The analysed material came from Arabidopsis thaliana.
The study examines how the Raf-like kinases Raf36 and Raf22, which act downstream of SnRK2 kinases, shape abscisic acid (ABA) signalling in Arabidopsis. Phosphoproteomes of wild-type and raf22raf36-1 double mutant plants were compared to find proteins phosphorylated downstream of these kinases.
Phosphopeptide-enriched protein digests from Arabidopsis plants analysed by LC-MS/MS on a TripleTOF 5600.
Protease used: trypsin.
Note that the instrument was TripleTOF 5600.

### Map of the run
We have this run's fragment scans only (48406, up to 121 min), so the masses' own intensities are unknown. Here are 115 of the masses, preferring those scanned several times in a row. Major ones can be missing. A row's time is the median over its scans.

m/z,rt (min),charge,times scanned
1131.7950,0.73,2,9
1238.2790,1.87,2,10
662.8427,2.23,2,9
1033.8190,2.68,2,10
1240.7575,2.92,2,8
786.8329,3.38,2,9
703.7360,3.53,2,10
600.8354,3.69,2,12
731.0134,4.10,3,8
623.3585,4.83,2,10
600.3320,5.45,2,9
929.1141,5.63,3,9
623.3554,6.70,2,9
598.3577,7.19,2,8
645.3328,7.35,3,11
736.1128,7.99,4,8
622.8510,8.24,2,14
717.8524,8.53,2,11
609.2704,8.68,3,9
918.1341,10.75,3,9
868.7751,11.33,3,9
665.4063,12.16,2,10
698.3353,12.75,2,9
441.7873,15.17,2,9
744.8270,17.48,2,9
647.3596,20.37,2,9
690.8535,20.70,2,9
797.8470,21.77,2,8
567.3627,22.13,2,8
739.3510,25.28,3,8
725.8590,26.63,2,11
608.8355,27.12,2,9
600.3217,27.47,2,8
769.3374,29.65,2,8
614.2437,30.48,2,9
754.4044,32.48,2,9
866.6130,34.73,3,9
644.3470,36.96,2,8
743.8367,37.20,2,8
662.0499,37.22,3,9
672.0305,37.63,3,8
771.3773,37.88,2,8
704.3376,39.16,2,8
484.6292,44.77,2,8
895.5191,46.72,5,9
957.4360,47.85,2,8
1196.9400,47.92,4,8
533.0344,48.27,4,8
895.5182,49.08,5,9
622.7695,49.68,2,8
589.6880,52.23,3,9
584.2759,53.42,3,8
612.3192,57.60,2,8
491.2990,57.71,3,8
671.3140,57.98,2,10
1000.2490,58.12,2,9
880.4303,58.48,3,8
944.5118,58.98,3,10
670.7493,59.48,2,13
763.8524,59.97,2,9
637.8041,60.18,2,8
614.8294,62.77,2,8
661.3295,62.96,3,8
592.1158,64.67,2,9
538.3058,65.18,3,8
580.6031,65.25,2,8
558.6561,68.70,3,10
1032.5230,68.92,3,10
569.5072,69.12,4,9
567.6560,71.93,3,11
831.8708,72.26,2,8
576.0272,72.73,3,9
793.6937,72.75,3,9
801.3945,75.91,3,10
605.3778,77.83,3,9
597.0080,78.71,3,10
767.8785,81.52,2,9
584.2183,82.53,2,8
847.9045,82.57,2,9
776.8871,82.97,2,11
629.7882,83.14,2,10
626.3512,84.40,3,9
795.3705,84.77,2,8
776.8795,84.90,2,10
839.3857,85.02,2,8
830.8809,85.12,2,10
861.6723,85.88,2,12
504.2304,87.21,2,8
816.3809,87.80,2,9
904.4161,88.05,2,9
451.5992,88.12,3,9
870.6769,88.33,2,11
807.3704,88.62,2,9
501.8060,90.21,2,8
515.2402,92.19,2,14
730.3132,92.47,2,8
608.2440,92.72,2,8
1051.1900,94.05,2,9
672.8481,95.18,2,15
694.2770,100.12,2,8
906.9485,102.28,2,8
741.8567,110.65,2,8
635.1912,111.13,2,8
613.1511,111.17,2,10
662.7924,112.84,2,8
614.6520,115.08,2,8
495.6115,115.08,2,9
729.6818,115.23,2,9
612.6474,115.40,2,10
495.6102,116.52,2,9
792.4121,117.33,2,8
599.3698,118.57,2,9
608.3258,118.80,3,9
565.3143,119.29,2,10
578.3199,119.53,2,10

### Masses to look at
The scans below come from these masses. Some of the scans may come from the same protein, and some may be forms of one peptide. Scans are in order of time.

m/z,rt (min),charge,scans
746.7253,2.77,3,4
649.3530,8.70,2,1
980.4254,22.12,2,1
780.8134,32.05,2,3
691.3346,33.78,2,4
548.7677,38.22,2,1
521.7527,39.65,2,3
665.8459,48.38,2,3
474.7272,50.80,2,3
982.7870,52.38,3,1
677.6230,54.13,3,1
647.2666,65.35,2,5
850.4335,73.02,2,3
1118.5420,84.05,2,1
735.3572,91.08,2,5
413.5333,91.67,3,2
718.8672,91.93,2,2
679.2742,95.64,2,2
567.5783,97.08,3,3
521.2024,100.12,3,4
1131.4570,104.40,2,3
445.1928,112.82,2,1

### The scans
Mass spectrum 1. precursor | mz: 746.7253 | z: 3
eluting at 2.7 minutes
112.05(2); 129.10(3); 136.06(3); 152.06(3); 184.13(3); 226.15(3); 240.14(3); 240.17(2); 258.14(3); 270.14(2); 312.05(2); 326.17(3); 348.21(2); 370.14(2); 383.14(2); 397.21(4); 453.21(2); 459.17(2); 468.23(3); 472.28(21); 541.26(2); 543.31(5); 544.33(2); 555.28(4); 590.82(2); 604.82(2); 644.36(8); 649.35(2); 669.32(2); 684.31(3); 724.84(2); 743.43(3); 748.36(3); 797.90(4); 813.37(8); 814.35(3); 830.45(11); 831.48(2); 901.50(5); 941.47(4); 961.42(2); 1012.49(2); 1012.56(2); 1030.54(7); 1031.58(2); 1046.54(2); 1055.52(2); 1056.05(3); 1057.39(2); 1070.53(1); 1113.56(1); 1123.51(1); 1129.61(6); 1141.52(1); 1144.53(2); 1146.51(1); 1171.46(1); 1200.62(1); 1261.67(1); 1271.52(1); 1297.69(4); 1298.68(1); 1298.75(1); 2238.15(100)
Ranked matches:
  KPEAEEEKPAVEASVTAPVEK [0.99]
Source protein: Cytosolic calcium-binding protein 1 (CCaP1, Q9SXE9)
Matched peaks:
472.28  y4
543.31  y5
644.36  y6
743.43  y7
830.45  y8
901.50  y9
1030.54  y10
1129.61  y11
1297.69  y13
649.35  y13(2+)
1055.52  y20(2+)
226.15  b2
555.28  b5
684.31  b6
813.37  b7
941.47  b8
604.82  b11(2+)
669.32  b12(2+)
748.36  b14(2+)
797.90  b15(2+)
1046.54  b20(2+)
129.10  y1-H2O
258.14  y2-H2O
2238.15  parent
270.14  int. TAP
326.17  int. PVE
397.21  int. PAVE
459.17  int. EAEE

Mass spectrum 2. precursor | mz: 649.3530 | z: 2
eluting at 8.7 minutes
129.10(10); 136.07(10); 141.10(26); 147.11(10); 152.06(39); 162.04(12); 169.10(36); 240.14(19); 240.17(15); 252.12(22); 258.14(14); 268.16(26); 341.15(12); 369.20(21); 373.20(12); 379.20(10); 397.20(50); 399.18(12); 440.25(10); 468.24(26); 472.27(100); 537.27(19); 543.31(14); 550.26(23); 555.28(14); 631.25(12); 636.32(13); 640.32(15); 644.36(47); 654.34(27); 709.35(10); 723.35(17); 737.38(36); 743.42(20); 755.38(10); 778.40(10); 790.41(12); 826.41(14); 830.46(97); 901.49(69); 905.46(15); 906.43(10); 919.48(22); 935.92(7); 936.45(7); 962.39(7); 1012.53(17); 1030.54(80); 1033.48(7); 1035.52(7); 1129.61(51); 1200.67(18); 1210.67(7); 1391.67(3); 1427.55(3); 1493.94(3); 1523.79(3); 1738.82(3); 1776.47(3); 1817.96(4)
Relative to scan 1, this peptide measures about 940.46 Da lighter. The peaks in common include that scan's y4, y5, y6, y7, y8, y9, y10 and y11.
Ranked matches:
  PAVEASVTAPVEK [0.99]
Source protein: Cytosolic calcium-binding protein 1 (CCaP1, Q9SXE9)
Matched peaks:
147.11  y1
472.27  y4
543.31  y5
644.36  y6
743.42  y7
830.46  y8
901.49  y9
1030.54  y10
1129.61  y11
169.10  b2
268.16  b3
397.20  b4
468.24  b5
555.28  b6
654.34  b7
755.38  b8
826.41  b9
129.10  y1-H2O
258.14  y2-H2O
1012.53  y10-H2O
379.20  b4-H2O
537.27  b6-H2O
737.38  b8-H2O
905.46  b10-H2O
141.10  a2
240.17  a3
440.25  a5

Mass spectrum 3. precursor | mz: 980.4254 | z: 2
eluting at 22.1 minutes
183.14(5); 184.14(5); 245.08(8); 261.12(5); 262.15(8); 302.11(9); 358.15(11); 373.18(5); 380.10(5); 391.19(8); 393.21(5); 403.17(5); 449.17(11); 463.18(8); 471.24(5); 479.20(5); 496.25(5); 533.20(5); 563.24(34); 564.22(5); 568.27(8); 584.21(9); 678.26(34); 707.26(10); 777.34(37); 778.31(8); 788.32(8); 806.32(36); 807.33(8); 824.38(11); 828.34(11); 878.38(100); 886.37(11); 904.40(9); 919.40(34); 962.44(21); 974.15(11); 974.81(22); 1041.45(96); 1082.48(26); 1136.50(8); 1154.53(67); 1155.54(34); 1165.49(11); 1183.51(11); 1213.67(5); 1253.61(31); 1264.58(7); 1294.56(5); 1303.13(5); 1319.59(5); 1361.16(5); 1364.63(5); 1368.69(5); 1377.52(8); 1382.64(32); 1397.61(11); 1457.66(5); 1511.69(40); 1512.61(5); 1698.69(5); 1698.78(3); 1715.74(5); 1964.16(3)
Ranked matches:
  DEGFEEVLYTVDGDESR [0.99]
Source protein: Photosynthetic NDH subunit of subcomplex B 2, chloroplastic (PNSB2, Q94AQ8)
Matched peaks:
391.19  y3
563.24  y5
678.26  y6
777.34  y7
878.38  y8
1041.45  y9
1154.53  y10
1253.61  y11
1382.64  y12
1511.69  y13
1715.74  y15
449.17  b4
707.26  b6
806.32  b7
919.40  b8
1082.48  b9
1183.51  b10
1397.61  b12
1698.69  b15
373.18  y3-H2O
1136.50  y10-H2O
1364.63  y12-H2O
1698.78  y15-NH3
788.32  b7-H2O
1165.49  b10-H2O
1264.58  b11-H2O
471.24  int. EEVL

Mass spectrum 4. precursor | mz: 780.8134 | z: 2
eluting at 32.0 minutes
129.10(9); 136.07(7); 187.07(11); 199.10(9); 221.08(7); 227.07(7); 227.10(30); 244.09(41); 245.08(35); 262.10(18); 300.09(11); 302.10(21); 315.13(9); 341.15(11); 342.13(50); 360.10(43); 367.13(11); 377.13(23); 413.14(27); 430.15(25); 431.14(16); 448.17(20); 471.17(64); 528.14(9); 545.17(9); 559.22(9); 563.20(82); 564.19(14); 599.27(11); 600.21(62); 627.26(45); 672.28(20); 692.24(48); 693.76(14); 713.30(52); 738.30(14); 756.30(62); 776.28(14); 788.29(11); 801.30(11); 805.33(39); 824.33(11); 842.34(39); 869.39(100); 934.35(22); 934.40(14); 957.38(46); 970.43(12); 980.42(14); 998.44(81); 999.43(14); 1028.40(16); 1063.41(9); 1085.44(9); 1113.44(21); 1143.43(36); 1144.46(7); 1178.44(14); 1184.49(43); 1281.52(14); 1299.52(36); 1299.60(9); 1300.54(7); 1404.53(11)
Ranked matches:
  GVPEDEELEDADQD [0.99]
Source protein: Probable small nuclear ribonucleoprotein F (At4g30220, Q9SUM2)
Matched peaks:
262.10  y2
377.13  y3
448.17  y4
563.20  y5
692.24  y6
805.33  y7
934.35  y8
1063.41  y9
1178.44  y10
1404.53  y12
627.26  b6
756.30  b7
869.39  b8
998.44  b9
1113.44  b10
1184.49  b11
1299.52  b12
244.09  y2-H2O
245.08  y2-NH3
360.10  y3-NH3
430.15  y4-H2O
431.14  y4-NH3
788.29  y7-NH3
738.30  b7-H2O
980.42  b9-H2O
1281.52  b12-H2O
129.10  a2
599.27  a6
970.43  a9
187.07  int. DA
302.10  int. DAD
342.13  int. PED
471.17  int. PEDE
600.21  int. PEDEE
713.30  int. PEDEEL

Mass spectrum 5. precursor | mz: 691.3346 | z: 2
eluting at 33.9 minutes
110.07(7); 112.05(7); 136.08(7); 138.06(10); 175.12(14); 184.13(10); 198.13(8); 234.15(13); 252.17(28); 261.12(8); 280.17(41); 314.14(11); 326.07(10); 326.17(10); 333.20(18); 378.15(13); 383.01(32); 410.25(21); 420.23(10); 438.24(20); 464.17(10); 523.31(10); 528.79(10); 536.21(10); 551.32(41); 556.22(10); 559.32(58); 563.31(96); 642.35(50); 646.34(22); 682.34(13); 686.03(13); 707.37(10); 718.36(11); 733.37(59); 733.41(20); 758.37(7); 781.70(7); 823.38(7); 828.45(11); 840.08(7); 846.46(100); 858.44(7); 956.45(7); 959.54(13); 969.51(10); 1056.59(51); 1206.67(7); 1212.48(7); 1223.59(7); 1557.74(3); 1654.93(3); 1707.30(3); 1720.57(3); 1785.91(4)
Ranked matches:
  SAS[+79.9663]PLLSSPEVSK [0.98]
Source protein: Inactive exonuclease DIS3L2 (SOV, Q0WPN0)
Matched peaks:
234.15  y2
559.32  y5
646.34  y6
733.37  y7
846.46  y8
959.54  y9
1056.59  y10
528.79  y10(2+)
1223.59  y11
326.07  b3
536.21  b5
828.45  y8-H2O
563.31  y11-H3PO4(2+)
438.24  b5-H3PO4
551.32  b6-H3PO4
642.35  parent-H3PO4(2+)
314.14  int. SPE
326.17  int. PEV

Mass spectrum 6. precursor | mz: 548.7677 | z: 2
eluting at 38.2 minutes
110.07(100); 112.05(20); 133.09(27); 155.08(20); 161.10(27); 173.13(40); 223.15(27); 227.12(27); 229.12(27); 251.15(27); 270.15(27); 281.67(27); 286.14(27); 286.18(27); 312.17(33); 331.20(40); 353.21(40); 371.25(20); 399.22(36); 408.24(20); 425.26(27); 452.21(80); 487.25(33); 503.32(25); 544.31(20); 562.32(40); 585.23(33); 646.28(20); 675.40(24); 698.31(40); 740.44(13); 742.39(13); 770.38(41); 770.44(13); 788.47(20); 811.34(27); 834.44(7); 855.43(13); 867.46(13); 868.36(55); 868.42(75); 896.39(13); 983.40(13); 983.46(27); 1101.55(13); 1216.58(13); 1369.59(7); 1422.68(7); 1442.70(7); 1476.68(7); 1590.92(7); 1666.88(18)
Ranked matches:
  LDGLLSS[+79.9663]PSK [0.80]
  LDGLLS[+79.9663]SPSK [0.15]
The peaks do not settle the modification site.
Source protein: Uridine/cytidine kinase UKL1, chloroplastic (UKL2, Q9LK34)
Matched peaks (first sequence):
331.20  y3
585.23  y5
698.31  y6
868.42  y8
983.46  y9
229.12  b2
286.14  b3
399.22  b4
487.25  y5-H3PO4
770.44  y8-H3PO4

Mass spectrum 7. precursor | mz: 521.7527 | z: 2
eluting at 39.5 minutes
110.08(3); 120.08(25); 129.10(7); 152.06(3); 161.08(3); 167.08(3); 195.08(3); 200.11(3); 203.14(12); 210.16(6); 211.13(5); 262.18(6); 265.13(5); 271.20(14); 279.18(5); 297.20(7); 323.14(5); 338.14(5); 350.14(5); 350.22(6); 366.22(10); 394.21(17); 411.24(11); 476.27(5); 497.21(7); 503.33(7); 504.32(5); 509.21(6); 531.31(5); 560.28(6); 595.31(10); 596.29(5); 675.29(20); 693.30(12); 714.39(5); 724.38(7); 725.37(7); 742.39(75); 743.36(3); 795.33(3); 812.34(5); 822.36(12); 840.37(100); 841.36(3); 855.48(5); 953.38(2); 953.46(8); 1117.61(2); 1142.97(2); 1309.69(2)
Ranked matches:
  KVS[+79.9663]NPSFIA [0.99]
Source protein: Protein IQ-DOMAIN 32 (IQD32, Q9FXI5)
Matched peaks:
203.14  y2
509.21  b4
693.30  b6
840.37  b7
953.46  b8
210.16  b2-H2O
297.20  b3-H3PO4
595.31  b6-H3PO4
675.29  b6-H2O
338.14  b6-H2O(2+)
742.39  b7-H3PO4
822.36  b7-H2O
855.48  b8-H3PO4
120.08  imm F

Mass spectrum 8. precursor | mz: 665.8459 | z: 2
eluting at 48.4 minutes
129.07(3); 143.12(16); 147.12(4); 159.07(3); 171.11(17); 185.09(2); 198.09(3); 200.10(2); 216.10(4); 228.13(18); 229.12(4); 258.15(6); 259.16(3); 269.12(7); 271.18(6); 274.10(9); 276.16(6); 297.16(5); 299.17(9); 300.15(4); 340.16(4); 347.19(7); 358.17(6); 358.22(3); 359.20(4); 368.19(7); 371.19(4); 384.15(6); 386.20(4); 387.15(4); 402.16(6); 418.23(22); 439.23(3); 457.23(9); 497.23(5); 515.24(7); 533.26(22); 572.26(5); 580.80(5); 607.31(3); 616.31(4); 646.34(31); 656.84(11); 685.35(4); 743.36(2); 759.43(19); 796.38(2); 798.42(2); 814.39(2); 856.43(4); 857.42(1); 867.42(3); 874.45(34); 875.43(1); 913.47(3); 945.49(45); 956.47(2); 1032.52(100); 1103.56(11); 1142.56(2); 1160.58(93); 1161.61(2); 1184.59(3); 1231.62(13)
Ranked matches:
  VAGASADILDAAEK [0.99]
Source protein: Nodulin-related protein 2 (At1g13930, Q9XI93)
Matched peaks:
147.12  y1
276.16  y2
347.19  y3
418.23  y4
533.26  y5
646.34  y6
759.43  y7
874.45  y8
945.49  y9
1032.52  y10
1103.56  y11
1160.58  y12
580.80  y12(2+)
1231.62  y13
616.31  y13(2+)
171.11  b2
228.13  b3
299.17  b4
386.20  b5
572.26  b7
685.35  b8
798.42  b9
913.47  b10
1184.59  b13
258.15  y2-H2O
515.24  y5-H2O
856.43  y8-H2O
857.42  y8-NH3
1142.56  y12-H2O
607.31  y13-H2O(2+)
368.19  b5-H2O
439.23  b6-H2O
143.12  a2
271.18  a4
656.84  parent-H2O(2+)
274.10  int. SAD
371.19  int. LDAA
387.15  int. DAAE
457.23  int. DILD

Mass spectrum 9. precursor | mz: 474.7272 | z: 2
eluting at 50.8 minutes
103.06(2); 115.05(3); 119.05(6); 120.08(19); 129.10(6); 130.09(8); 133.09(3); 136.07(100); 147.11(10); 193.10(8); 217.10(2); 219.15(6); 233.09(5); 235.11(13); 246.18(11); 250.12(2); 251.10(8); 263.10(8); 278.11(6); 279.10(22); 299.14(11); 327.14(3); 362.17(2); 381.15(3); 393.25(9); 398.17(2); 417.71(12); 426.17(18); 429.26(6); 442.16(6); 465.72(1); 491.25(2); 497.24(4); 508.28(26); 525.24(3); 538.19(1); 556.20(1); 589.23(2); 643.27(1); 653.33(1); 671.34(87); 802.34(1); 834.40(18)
Ranked matches:
  GGYYDFVK [0.99]
Source protein: Beta carbonic anhydrase 1, chloroplastic (BCA1, P27140)
Matched peaks:
147.11  y1
246.18  y2
393.25  y3
508.28  y4
671.34  y5
834.40  y6
417.71  y6(2+)
115.05  b2
278.11  b3
556.20  b5
802.34  b7
130.09  y1-NH3
491.25  y4-NH3
653.33  y5-H2O
538.19  b5-H2O
250.12  a3
465.72  parent-H2O(2+)
235.11  int. DF-CO
251.10  int. YD-CO
263.10  int. DF
279.10  int. YD
362.17  int. DFV
426.17  int. YDF
442.16  int. YYD
525.24  int. YDFV
589.23  int. YYDF
120.08  imm F
136.07  imm Y

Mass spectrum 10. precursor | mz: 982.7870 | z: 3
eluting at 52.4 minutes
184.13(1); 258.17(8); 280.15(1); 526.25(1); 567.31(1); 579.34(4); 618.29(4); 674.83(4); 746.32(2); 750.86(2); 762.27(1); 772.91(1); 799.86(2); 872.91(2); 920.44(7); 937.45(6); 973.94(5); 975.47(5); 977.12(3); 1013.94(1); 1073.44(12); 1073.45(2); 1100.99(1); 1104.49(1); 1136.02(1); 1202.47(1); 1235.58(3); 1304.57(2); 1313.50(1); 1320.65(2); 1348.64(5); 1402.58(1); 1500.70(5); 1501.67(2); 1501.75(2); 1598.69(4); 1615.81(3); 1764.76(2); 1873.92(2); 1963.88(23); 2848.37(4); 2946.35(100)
Ranked matches:
  PSAPLTSHEPAM[+15.9949]IPVAEEPDDS[+79.9663]PIHGR [0.85]
  PSAPLTSHEP[+15.9949]AMIPVAEEPDDS[+79.9663]PIHGR [0.05]
The peaks do not settle the modification site.
Source protein: TOM1-like protein 1 (TOL1, Q9LFL3)
Matched peaks (first sequence):
579.34  y5
746.32  y6
1073.44  y9
1202.47  y10
1402.58  y12
1598.69  y14
799.86  y14(2+)
1013.94  y18(2+)
567.31  b6
920.44  b9
1235.58  b12
618.29  b12(2+)
1348.64  b13
674.83  b13(2+)
772.91  b15(2+)
1615.81  b16
1873.92  b18
937.45  b18(2+)
1100.99  b21(2+)
975.47  y9-H3PO4
1104.49  y10-H3PO4
1313.50  y11-H2O
1304.57  y12-H3PO4
1500.70  y14-H3PO4
750.86  y14-H3PO4(2+)
977.12  parent-NH3(3+)
2946.35  parent
526.25  int. PVAEE

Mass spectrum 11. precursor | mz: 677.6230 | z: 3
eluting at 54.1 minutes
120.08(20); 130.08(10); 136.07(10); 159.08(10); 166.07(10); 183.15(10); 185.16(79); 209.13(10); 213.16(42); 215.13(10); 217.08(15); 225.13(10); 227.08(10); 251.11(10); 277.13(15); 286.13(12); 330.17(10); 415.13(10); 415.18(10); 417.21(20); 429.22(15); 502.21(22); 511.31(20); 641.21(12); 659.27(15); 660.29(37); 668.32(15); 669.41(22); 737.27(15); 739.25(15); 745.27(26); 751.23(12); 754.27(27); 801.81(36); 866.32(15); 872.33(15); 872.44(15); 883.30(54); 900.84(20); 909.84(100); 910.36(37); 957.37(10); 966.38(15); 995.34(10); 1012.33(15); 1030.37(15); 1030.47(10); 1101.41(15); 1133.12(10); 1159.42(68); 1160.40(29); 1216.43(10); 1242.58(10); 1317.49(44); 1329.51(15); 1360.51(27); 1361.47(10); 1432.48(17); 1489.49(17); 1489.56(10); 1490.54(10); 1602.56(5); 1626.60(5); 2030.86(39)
Ranked matches:
  VISELGDSAFEDQC[+305.0682]GR [0.85]
  none of these [0.15]
Source protein: Beta carbonic anhydrase 1, chloroplastic (BCA1, P27140)
Matched peaks:
883.30  y5
1012.33  y6
1159.42  y7
1317.49  y9
1489.56  y11
745.27  y11(2+)
801.81  y12(2+)
866.32  y13(2+)
909.84  y14(2+)
966.38  y15(2+)
213.16  b2
872.44  b9
995.34  y6-NH3
900.84  y14-H2O(2+)
185.16  a2
217.08  int. SE
415.18  int. ELGD
120.08  imm F

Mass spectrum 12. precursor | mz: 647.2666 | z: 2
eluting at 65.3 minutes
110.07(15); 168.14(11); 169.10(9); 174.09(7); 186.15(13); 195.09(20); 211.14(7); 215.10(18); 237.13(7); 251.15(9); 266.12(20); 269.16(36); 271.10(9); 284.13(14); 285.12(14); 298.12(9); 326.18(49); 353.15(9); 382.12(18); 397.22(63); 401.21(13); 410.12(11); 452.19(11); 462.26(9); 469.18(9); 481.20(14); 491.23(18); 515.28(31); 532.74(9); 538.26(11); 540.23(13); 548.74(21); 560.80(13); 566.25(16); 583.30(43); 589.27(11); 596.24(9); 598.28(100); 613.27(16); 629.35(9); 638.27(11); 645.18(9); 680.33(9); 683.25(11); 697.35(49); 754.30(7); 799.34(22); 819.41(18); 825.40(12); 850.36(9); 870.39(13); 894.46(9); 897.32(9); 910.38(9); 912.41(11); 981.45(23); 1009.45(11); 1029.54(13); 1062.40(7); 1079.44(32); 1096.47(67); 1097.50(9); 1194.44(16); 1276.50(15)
Ranked matches:
  VDS[+79.9663]SQNWAGHI [0.85]
  VDSS[+79.9663]QNWAGHI [0.10]
The peaks do not settle the modification site.
Source protein: DUF3700 domain-containing protein (At5g43830, A0A178U6D3)
Matched peaks (first sequence):
269.16  y2
326.18  y3
397.22  y4
583.30  y5
697.35  y6
825.40  y7
1079.44  y9
540.23  y9(2+)
215.10  b2
897.32  b7
251.15  y2-H2O
981.45  y9-H3PO4
1062.40  y9-NH3
491.23  y9-H3PO4(2+)
1096.47  y10-H3PO4
548.74  y10-H3PO4(2+)
284.13  b3-H3PO4
613.27  b6-H3PO4
799.34  b7-H3PO4
870.39  b8-H3PO4
532.74  b10-H3PO4(2+)
598.28  parent-H3PO4(2+)
638.27  parent-H2O(2+)
266.12  int. AGH
110.07  imm H

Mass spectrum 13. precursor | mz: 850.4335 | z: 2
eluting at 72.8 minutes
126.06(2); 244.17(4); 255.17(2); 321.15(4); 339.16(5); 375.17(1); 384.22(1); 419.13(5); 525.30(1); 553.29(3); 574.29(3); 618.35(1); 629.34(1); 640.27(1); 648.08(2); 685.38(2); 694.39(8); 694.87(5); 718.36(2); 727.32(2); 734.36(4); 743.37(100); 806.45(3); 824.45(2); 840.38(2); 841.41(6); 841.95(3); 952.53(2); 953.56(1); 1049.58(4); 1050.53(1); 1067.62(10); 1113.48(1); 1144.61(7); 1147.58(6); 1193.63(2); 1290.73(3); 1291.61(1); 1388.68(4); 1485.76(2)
Ranked matches:
  LTPPGSPPILSASGT[+79.9663]PK [0.80]
  LTPPGSPPILSAS[+79.9663]GTPK [0.15]
The peaks do not settle the modification site.
Source protein: Uncharacterized protein At4g15545 (At4g15545, Q93W28)
Matched peaks (first sequence):
244.17  y2
640.27  y6
840.38  y8
1050.53  y10
1147.58  y11
574.29  y11(2+)
1291.61  y13
1388.68  y14
1485.76  y15
743.37  y15(2+)
553.29  b6
384.22  y4-H3PO4
1049.58  y11-H3PO4
525.30  y11-H3PO4(2+)
1193.63  y13-H3PO4
1290.73  y14-H3PO4
694.39  y15-H3PO4(2+)
734.36  y15-H2O(2+)

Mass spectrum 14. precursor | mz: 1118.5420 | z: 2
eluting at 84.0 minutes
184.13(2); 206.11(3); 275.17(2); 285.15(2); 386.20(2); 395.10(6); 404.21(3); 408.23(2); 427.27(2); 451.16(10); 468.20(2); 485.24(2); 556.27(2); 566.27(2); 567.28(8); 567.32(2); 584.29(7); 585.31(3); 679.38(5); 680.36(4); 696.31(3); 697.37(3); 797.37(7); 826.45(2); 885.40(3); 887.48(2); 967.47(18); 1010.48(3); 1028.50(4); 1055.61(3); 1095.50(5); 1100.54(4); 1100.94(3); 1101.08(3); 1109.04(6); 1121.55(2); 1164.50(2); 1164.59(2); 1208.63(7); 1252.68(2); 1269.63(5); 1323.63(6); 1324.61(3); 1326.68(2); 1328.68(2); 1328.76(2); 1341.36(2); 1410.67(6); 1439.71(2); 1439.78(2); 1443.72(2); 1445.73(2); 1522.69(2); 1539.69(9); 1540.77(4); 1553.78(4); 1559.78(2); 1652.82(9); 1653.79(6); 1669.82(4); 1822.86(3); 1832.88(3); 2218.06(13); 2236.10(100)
Ranked matches:
  NGLEAVIESDLQGLTEYEQK [0.90]
Source protein: Malate dehydrogenase, chloroplastic (At3g47520, Q9SN86)
Matched peaks:
275.17  y2
404.21  y3
567.28  y4
696.31  y5
797.37  y6
967.47  y8
1208.63  y10
1323.63  y11
1410.67  y12
1539.69  y13
1652.82  y14
285.15  b3
485.24  b5
1028.50  b10
1269.63  b12
1326.68  b13
1439.71  b14
1540.77  b15
1669.82  b16
1832.88  b17
386.20  y3-H2O
1522.69  y13-NH3
468.20  b5-NH3
679.38  b7-H2O
680.36  b7-NH3
1010.48  b10-H2O
2236.10  parent

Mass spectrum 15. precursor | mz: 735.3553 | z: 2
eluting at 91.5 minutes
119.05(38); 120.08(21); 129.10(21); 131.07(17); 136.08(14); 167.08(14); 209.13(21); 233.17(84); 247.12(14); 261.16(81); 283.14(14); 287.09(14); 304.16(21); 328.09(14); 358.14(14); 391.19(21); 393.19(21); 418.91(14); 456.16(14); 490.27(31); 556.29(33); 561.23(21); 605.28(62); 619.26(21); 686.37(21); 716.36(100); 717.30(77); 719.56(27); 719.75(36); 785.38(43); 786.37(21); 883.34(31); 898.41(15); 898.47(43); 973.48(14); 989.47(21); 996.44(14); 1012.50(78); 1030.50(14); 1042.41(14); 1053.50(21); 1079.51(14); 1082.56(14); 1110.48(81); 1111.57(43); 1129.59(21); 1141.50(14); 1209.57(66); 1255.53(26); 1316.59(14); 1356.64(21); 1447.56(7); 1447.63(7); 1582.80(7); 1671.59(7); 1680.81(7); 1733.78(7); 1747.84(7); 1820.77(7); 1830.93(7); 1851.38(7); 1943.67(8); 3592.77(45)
Ranked matches:
  IFVGGLS[+79.9663]PEVTDR [0.99]
Source protein: Glycine-rich RNA-binding protein RZ1C (RZ1C, Q8RWN5)
Matched peaks:
391.19  y3
490.27  y4
716.36  y6
883.34  y7
996.44  y8
1110.48  y10
1209.57  y11
605.28  y11(2+)
1356.64  y12
261.16  b2
1079.51  b10
785.38  y7-H3PO4
393.19  y7-H3PO4(2+)
898.47  y8-H3PO4
1012.50  y10-H3PO4
1111.57  y11-H3PO4
556.29  y11-H3PO4(2+)
233.17  a2
686.37  parent-H3PO4(2+)
120.08  imm F

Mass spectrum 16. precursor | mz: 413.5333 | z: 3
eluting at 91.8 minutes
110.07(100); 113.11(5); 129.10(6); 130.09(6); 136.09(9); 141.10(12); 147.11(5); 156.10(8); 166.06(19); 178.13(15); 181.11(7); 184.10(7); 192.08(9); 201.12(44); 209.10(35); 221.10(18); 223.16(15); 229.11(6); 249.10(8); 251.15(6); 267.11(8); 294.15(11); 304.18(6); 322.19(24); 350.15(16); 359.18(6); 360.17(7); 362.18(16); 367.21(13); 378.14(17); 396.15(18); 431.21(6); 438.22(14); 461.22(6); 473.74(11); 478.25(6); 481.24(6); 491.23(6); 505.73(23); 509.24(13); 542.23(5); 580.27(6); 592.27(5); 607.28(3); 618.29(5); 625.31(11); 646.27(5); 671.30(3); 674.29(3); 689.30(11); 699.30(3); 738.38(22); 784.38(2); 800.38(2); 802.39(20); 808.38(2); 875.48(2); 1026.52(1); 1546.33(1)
Ranked matches:
  DLAHIEEHM[+15.9949]K [0.99]
Source protein: Aminomethyltransferase, mitochondrial (GDCST, O65396)
Matched peaks:
147.11  y1
294.15  y2
431.21  y3
689.30  y5
802.39  y6
505.73  y8(2+)
229.11  b2
808.38  b7
129.10  y1-H2O
130.09  y1-NH3
367.21  y3-CH4SO
542.23  y4-H2O
738.38  y6-CH4SO
461.22  y7-H2O(2+)
473.74  y8-CH4SO(2+)
201.12  a2
322.19  int. LAH
378.14  int. EEH-H2O
396.15  int. EEH
509.24  int. HIEE
110.07  imm H

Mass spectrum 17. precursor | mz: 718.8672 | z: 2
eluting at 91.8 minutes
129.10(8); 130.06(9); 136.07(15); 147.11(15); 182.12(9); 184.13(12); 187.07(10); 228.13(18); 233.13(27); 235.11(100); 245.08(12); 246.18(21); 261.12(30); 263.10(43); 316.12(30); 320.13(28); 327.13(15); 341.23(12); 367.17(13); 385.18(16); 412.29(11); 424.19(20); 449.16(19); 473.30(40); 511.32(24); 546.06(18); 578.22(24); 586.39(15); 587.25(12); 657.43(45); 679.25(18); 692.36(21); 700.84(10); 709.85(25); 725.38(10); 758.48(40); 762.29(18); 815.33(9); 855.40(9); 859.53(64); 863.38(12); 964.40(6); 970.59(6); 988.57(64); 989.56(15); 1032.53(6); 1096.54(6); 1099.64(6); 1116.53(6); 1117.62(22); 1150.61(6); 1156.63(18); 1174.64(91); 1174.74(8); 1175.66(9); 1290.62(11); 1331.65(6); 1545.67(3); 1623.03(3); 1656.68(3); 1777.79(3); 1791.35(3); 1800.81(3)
Ranked matches:
  DFGEETTALNIVK [0.99]
Source protein: Small ribosomal subunit protein eS12y (RPS12C, Q9SKZ3)
Matched peaks:
147.11  y1
246.18  y2
473.30  y4
586.39  y5
657.43  y6
758.48  y7
859.53  y8
988.57  y9
1117.62  y10
1174.64  y11
263.10  b2
320.13  b3
449.16  b4
578.22  b5
679.25  b6
1290.62  b12
129.10  y1-H2O
1156.63  y11-H2O
762.29  b7-H2O
235.11  a2
709.85  parent-H2O(2+)
228.13  int. LN
316.12  int. GEE

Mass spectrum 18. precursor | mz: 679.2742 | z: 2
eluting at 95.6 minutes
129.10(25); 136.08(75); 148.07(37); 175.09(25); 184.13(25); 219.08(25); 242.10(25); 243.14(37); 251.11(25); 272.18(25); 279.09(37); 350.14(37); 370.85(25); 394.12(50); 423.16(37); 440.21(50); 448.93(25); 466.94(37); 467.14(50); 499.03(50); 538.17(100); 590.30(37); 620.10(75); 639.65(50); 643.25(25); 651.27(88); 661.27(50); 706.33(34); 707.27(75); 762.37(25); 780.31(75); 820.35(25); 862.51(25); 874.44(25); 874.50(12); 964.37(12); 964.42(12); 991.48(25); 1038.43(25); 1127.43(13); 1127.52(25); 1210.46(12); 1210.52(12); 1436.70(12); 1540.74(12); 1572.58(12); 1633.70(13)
Ranked matches:
  DDYALELAM[+15.9949]GDE [0.99]
Source protein: Ferredoxin C 2, chloroplastic (FDC2, Q9C7Y4)
Matched peaks:
467.14  y4
538.17  y5
651.27  y6
780.31  y7
964.42  y9
394.12  b3
1038.43  b9
1210.52  b11
136.08  imm Y

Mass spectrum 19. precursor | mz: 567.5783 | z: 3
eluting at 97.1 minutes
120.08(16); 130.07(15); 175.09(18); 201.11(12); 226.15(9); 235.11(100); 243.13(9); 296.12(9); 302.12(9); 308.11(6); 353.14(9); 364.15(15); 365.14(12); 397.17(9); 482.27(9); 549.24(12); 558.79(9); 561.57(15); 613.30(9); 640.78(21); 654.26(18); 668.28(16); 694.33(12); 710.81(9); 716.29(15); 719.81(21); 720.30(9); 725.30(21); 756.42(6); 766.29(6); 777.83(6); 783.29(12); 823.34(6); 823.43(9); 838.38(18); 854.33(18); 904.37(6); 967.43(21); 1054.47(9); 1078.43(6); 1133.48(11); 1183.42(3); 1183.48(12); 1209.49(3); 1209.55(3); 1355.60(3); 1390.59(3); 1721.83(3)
Ranked matches:
  DFTGPSELADC[+305.0682]LK [0.90]
Source protein: Malate dehydrogenase, chloroplastic (At3g47520, Q9SN86)
Matched peaks:
668.28  y3
783.29  y4
854.33  y5
967.43  y6
1183.48  y8
640.78  y9(2+)
719.81  y11(2+)
364.15  b3
1078.43  y7-H2O
710.81  y11-H2O(2+)
716.29  b7-H2O
235.11  a2
561.57  parent-H2O(3+)

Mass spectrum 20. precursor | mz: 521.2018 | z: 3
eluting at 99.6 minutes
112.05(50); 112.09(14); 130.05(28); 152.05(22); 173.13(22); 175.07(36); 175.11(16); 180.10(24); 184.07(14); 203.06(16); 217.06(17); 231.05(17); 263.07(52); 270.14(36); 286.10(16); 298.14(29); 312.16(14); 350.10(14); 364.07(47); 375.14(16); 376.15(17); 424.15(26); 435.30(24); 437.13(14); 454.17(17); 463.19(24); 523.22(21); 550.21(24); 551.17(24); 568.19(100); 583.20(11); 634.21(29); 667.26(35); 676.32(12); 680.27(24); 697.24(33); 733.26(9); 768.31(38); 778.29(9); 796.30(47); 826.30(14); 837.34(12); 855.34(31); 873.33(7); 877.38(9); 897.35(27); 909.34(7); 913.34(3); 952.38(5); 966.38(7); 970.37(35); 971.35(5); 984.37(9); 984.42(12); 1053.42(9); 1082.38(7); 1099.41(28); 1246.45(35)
Ranked matches:
  DSIM[+15.9949]DSTVNC[+305.0682]R [0.90]
Source protein: Aminomethyltransferase, mitochondrial (GDCST, O65396)
Matched peaks:
583.20  y2
697.24  y3
796.30  y4
897.35  y5
1099.41  y7
550.21  y7(2+)
1246.45  y8
680.27  y9(2+)
203.06  b2
463.19  b4
778.29  y4-H2O
966.38  y6-H2O
1082.38  y7-NH3
298.14  b3-H2O
175.07  a2
350.10  int. M[+15.9949]DS
112.09  imm R-NH3

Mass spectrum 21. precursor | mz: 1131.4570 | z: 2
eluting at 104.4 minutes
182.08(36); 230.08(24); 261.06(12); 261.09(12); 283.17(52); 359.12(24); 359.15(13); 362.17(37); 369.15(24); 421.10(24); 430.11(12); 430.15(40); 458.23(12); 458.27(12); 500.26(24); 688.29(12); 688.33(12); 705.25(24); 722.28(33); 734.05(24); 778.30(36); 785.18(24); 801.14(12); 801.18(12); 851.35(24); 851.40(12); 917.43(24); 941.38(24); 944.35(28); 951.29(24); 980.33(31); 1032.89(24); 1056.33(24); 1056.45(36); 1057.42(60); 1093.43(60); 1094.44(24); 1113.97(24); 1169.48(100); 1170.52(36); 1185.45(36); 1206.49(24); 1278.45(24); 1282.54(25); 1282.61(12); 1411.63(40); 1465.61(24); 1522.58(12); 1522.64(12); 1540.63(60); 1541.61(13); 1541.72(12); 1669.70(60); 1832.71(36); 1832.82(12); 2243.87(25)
Ranked matches:
  DNEAYEEELLDYEEEDEK [0.99]
Source protein: DEAD-box ATP-dependent RNA helicase 56 (RH56, Q9LFN6)
Matched peaks:
778.30  y6
941.38  y7
1169.48  y9
1411.63  y11
1540.63  y12
1669.70  y13
230.08  b2
359.12  b3
430.15  b4
1093.43  b9
1522.64  y12-H2O
705.25  b6-NH3

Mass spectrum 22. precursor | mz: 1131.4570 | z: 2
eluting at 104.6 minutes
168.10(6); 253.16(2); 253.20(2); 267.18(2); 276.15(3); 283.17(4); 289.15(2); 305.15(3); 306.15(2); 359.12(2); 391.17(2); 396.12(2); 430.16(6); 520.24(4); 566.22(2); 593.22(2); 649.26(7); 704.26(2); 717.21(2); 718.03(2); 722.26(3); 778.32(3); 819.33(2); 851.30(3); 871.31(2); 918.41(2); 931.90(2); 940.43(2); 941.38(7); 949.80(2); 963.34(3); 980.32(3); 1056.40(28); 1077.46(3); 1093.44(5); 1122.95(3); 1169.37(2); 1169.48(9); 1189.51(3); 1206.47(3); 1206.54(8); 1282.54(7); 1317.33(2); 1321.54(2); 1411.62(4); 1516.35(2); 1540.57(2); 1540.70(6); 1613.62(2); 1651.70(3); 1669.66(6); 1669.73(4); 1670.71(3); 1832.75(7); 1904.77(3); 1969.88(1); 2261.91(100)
The same precursor as scan 21 and at about the same time. Shared peaks include scan 21's b3, b9, y6, y7, y9, y11 and y13.
Ranked matches:
  DNEAYEEELLDYEEEDEK [0.99]
Source protein: DEAD-box ATP-dependent RNA helicase 56 (RH56, Q9LFN6)
Matched peaks:
276.15  y2
649.26  y5
778.32  y6
941.38  y7
1056.40  y8
1169.48  y9
1411.62  y11
1669.73  y13
1832.75  y14
359.12  b3
430.16  b4
593.22  b5
722.26  b6
851.30  b7
1093.44  b9
1206.54  b10
1321.54  b11
1613.62  b13
1651.70  y13-H2O
704.26  b6-H2O
963.34  b8-NH3
1189.51  b10-NH3
1122.95  parent-NH3(2+)
2261.91  parent

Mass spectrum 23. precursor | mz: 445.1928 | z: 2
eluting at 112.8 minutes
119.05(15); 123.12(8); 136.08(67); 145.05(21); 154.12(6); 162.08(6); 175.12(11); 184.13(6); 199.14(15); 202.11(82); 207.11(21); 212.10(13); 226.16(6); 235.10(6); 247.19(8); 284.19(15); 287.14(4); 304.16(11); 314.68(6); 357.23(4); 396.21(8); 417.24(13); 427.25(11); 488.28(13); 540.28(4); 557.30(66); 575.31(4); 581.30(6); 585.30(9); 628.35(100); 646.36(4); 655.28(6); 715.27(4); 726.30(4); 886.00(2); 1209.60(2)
Ranked matches:
  YAS[+79.9663]AIER [0.99]
Source protein: Protein HLB1 (HLB1, Q9FHY8)
Matched peaks:
175.12  y1
304.16  y2
417.24  y3
488.28  y4
655.28  y5
235.10  b2
715.27  b6
287.14  y2-NH3
557.30  y5-H3PO4
628.35  y6-H3PO4
314.68  y6-H3PO4(2+)
207.11  a2
396.21  parent-H3PO4(2+)
136.08  imm Y

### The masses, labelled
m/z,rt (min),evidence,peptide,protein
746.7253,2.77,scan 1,KPEAEEEKPAVEASVTAPVEK,CCaP1
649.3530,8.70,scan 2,PAVEASVTAPVEK,CCaP1
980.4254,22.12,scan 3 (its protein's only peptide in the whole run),DEGFEEVLYTVDGDESR,PNSB2 (rests on one peptide)
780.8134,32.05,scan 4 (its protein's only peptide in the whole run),GVPEDEELEDADQD,At4g30220 (rests on one peptide)
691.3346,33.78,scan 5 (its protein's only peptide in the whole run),SAS[+79.9663]PLLSSPEVSK,SOV (rests on one peptide)
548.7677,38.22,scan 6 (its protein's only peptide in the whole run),LDGLLSS[+79.9663]PSK (site uncertain),UKL2 (rests on one peptide)
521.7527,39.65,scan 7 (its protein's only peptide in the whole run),KVS[+79.9663]NPSFIA,IQD32 (rests on one peptide)
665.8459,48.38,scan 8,VAGASADILDAAEK,At1g13930
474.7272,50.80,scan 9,GGYYDFVK,BCA1
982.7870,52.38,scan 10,PSAPLTSHEPAM[+15.9949]IPVAEEPDDS[+79.9663]PIHGR (site uncertain),TOL1
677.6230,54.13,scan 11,VISELGDSAFEDQC[+305.0682]GR,BCA1
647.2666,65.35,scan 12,VDS[+79.9663]SQNWAGHI (site uncertain),DUF3700 domain-containing protein (A0A178U6D3)
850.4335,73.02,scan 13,LTPPGSPPILSASGT[+79.9663]PK (site uncertain),At4g15545
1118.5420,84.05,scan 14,NGLEAVIESDLQGLTEYEQK,At3g47520
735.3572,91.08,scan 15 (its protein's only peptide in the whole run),IFVGGLS[+79.9663]PEVTDR,RZ1C (rests on one peptide)
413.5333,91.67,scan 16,DLAHIEEHM[+15.9949]K,GDCST
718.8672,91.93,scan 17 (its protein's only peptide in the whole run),DFGEETTALNIVK,RPS12C (rests on one peptide)
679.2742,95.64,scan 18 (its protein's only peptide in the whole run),DDYALELAM[+15.9949]GDE,FDC2 (rests on one peptide)
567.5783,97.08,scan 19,DFTGPSELADC[+305.0682]LK,At3g47520
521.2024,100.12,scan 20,DSIM[+15.9949]DSTVNC[+305.0682]R,GDCST
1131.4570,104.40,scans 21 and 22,DNEAYEEELLDYEEEDEK,RH56
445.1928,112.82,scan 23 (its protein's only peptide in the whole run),YAS[+79.9663]AIER,HLB1 (rests on one peptide)

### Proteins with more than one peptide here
- Scans 1 and 2: 2 peptides of Cytosolic calcium-binding protein 1 (CCaP1, Q9SXE9). These scans cover residues 129-149 of its 152 residues.
- Scans 9 and 11: 2 peptides of Beta carbonic anhydrase 1, chloroplastic (BCA1, P27140). These scans cover residues 264-279 and 311-318 of its 347 residues.
- Scans 14 and 19: 2 peptides of Malate dehydrogenase, chloroplastic (At3g47520, Q9SN86). These scans cover residues 137-149 and 355-374 of its 403 residues.
- Scans 16 and 20: 2 peptides of Aminomethyltransferase, mitochondrial (GDCST, O65396). These scans cover residues 66-76 and 155-164 of its 408 residues.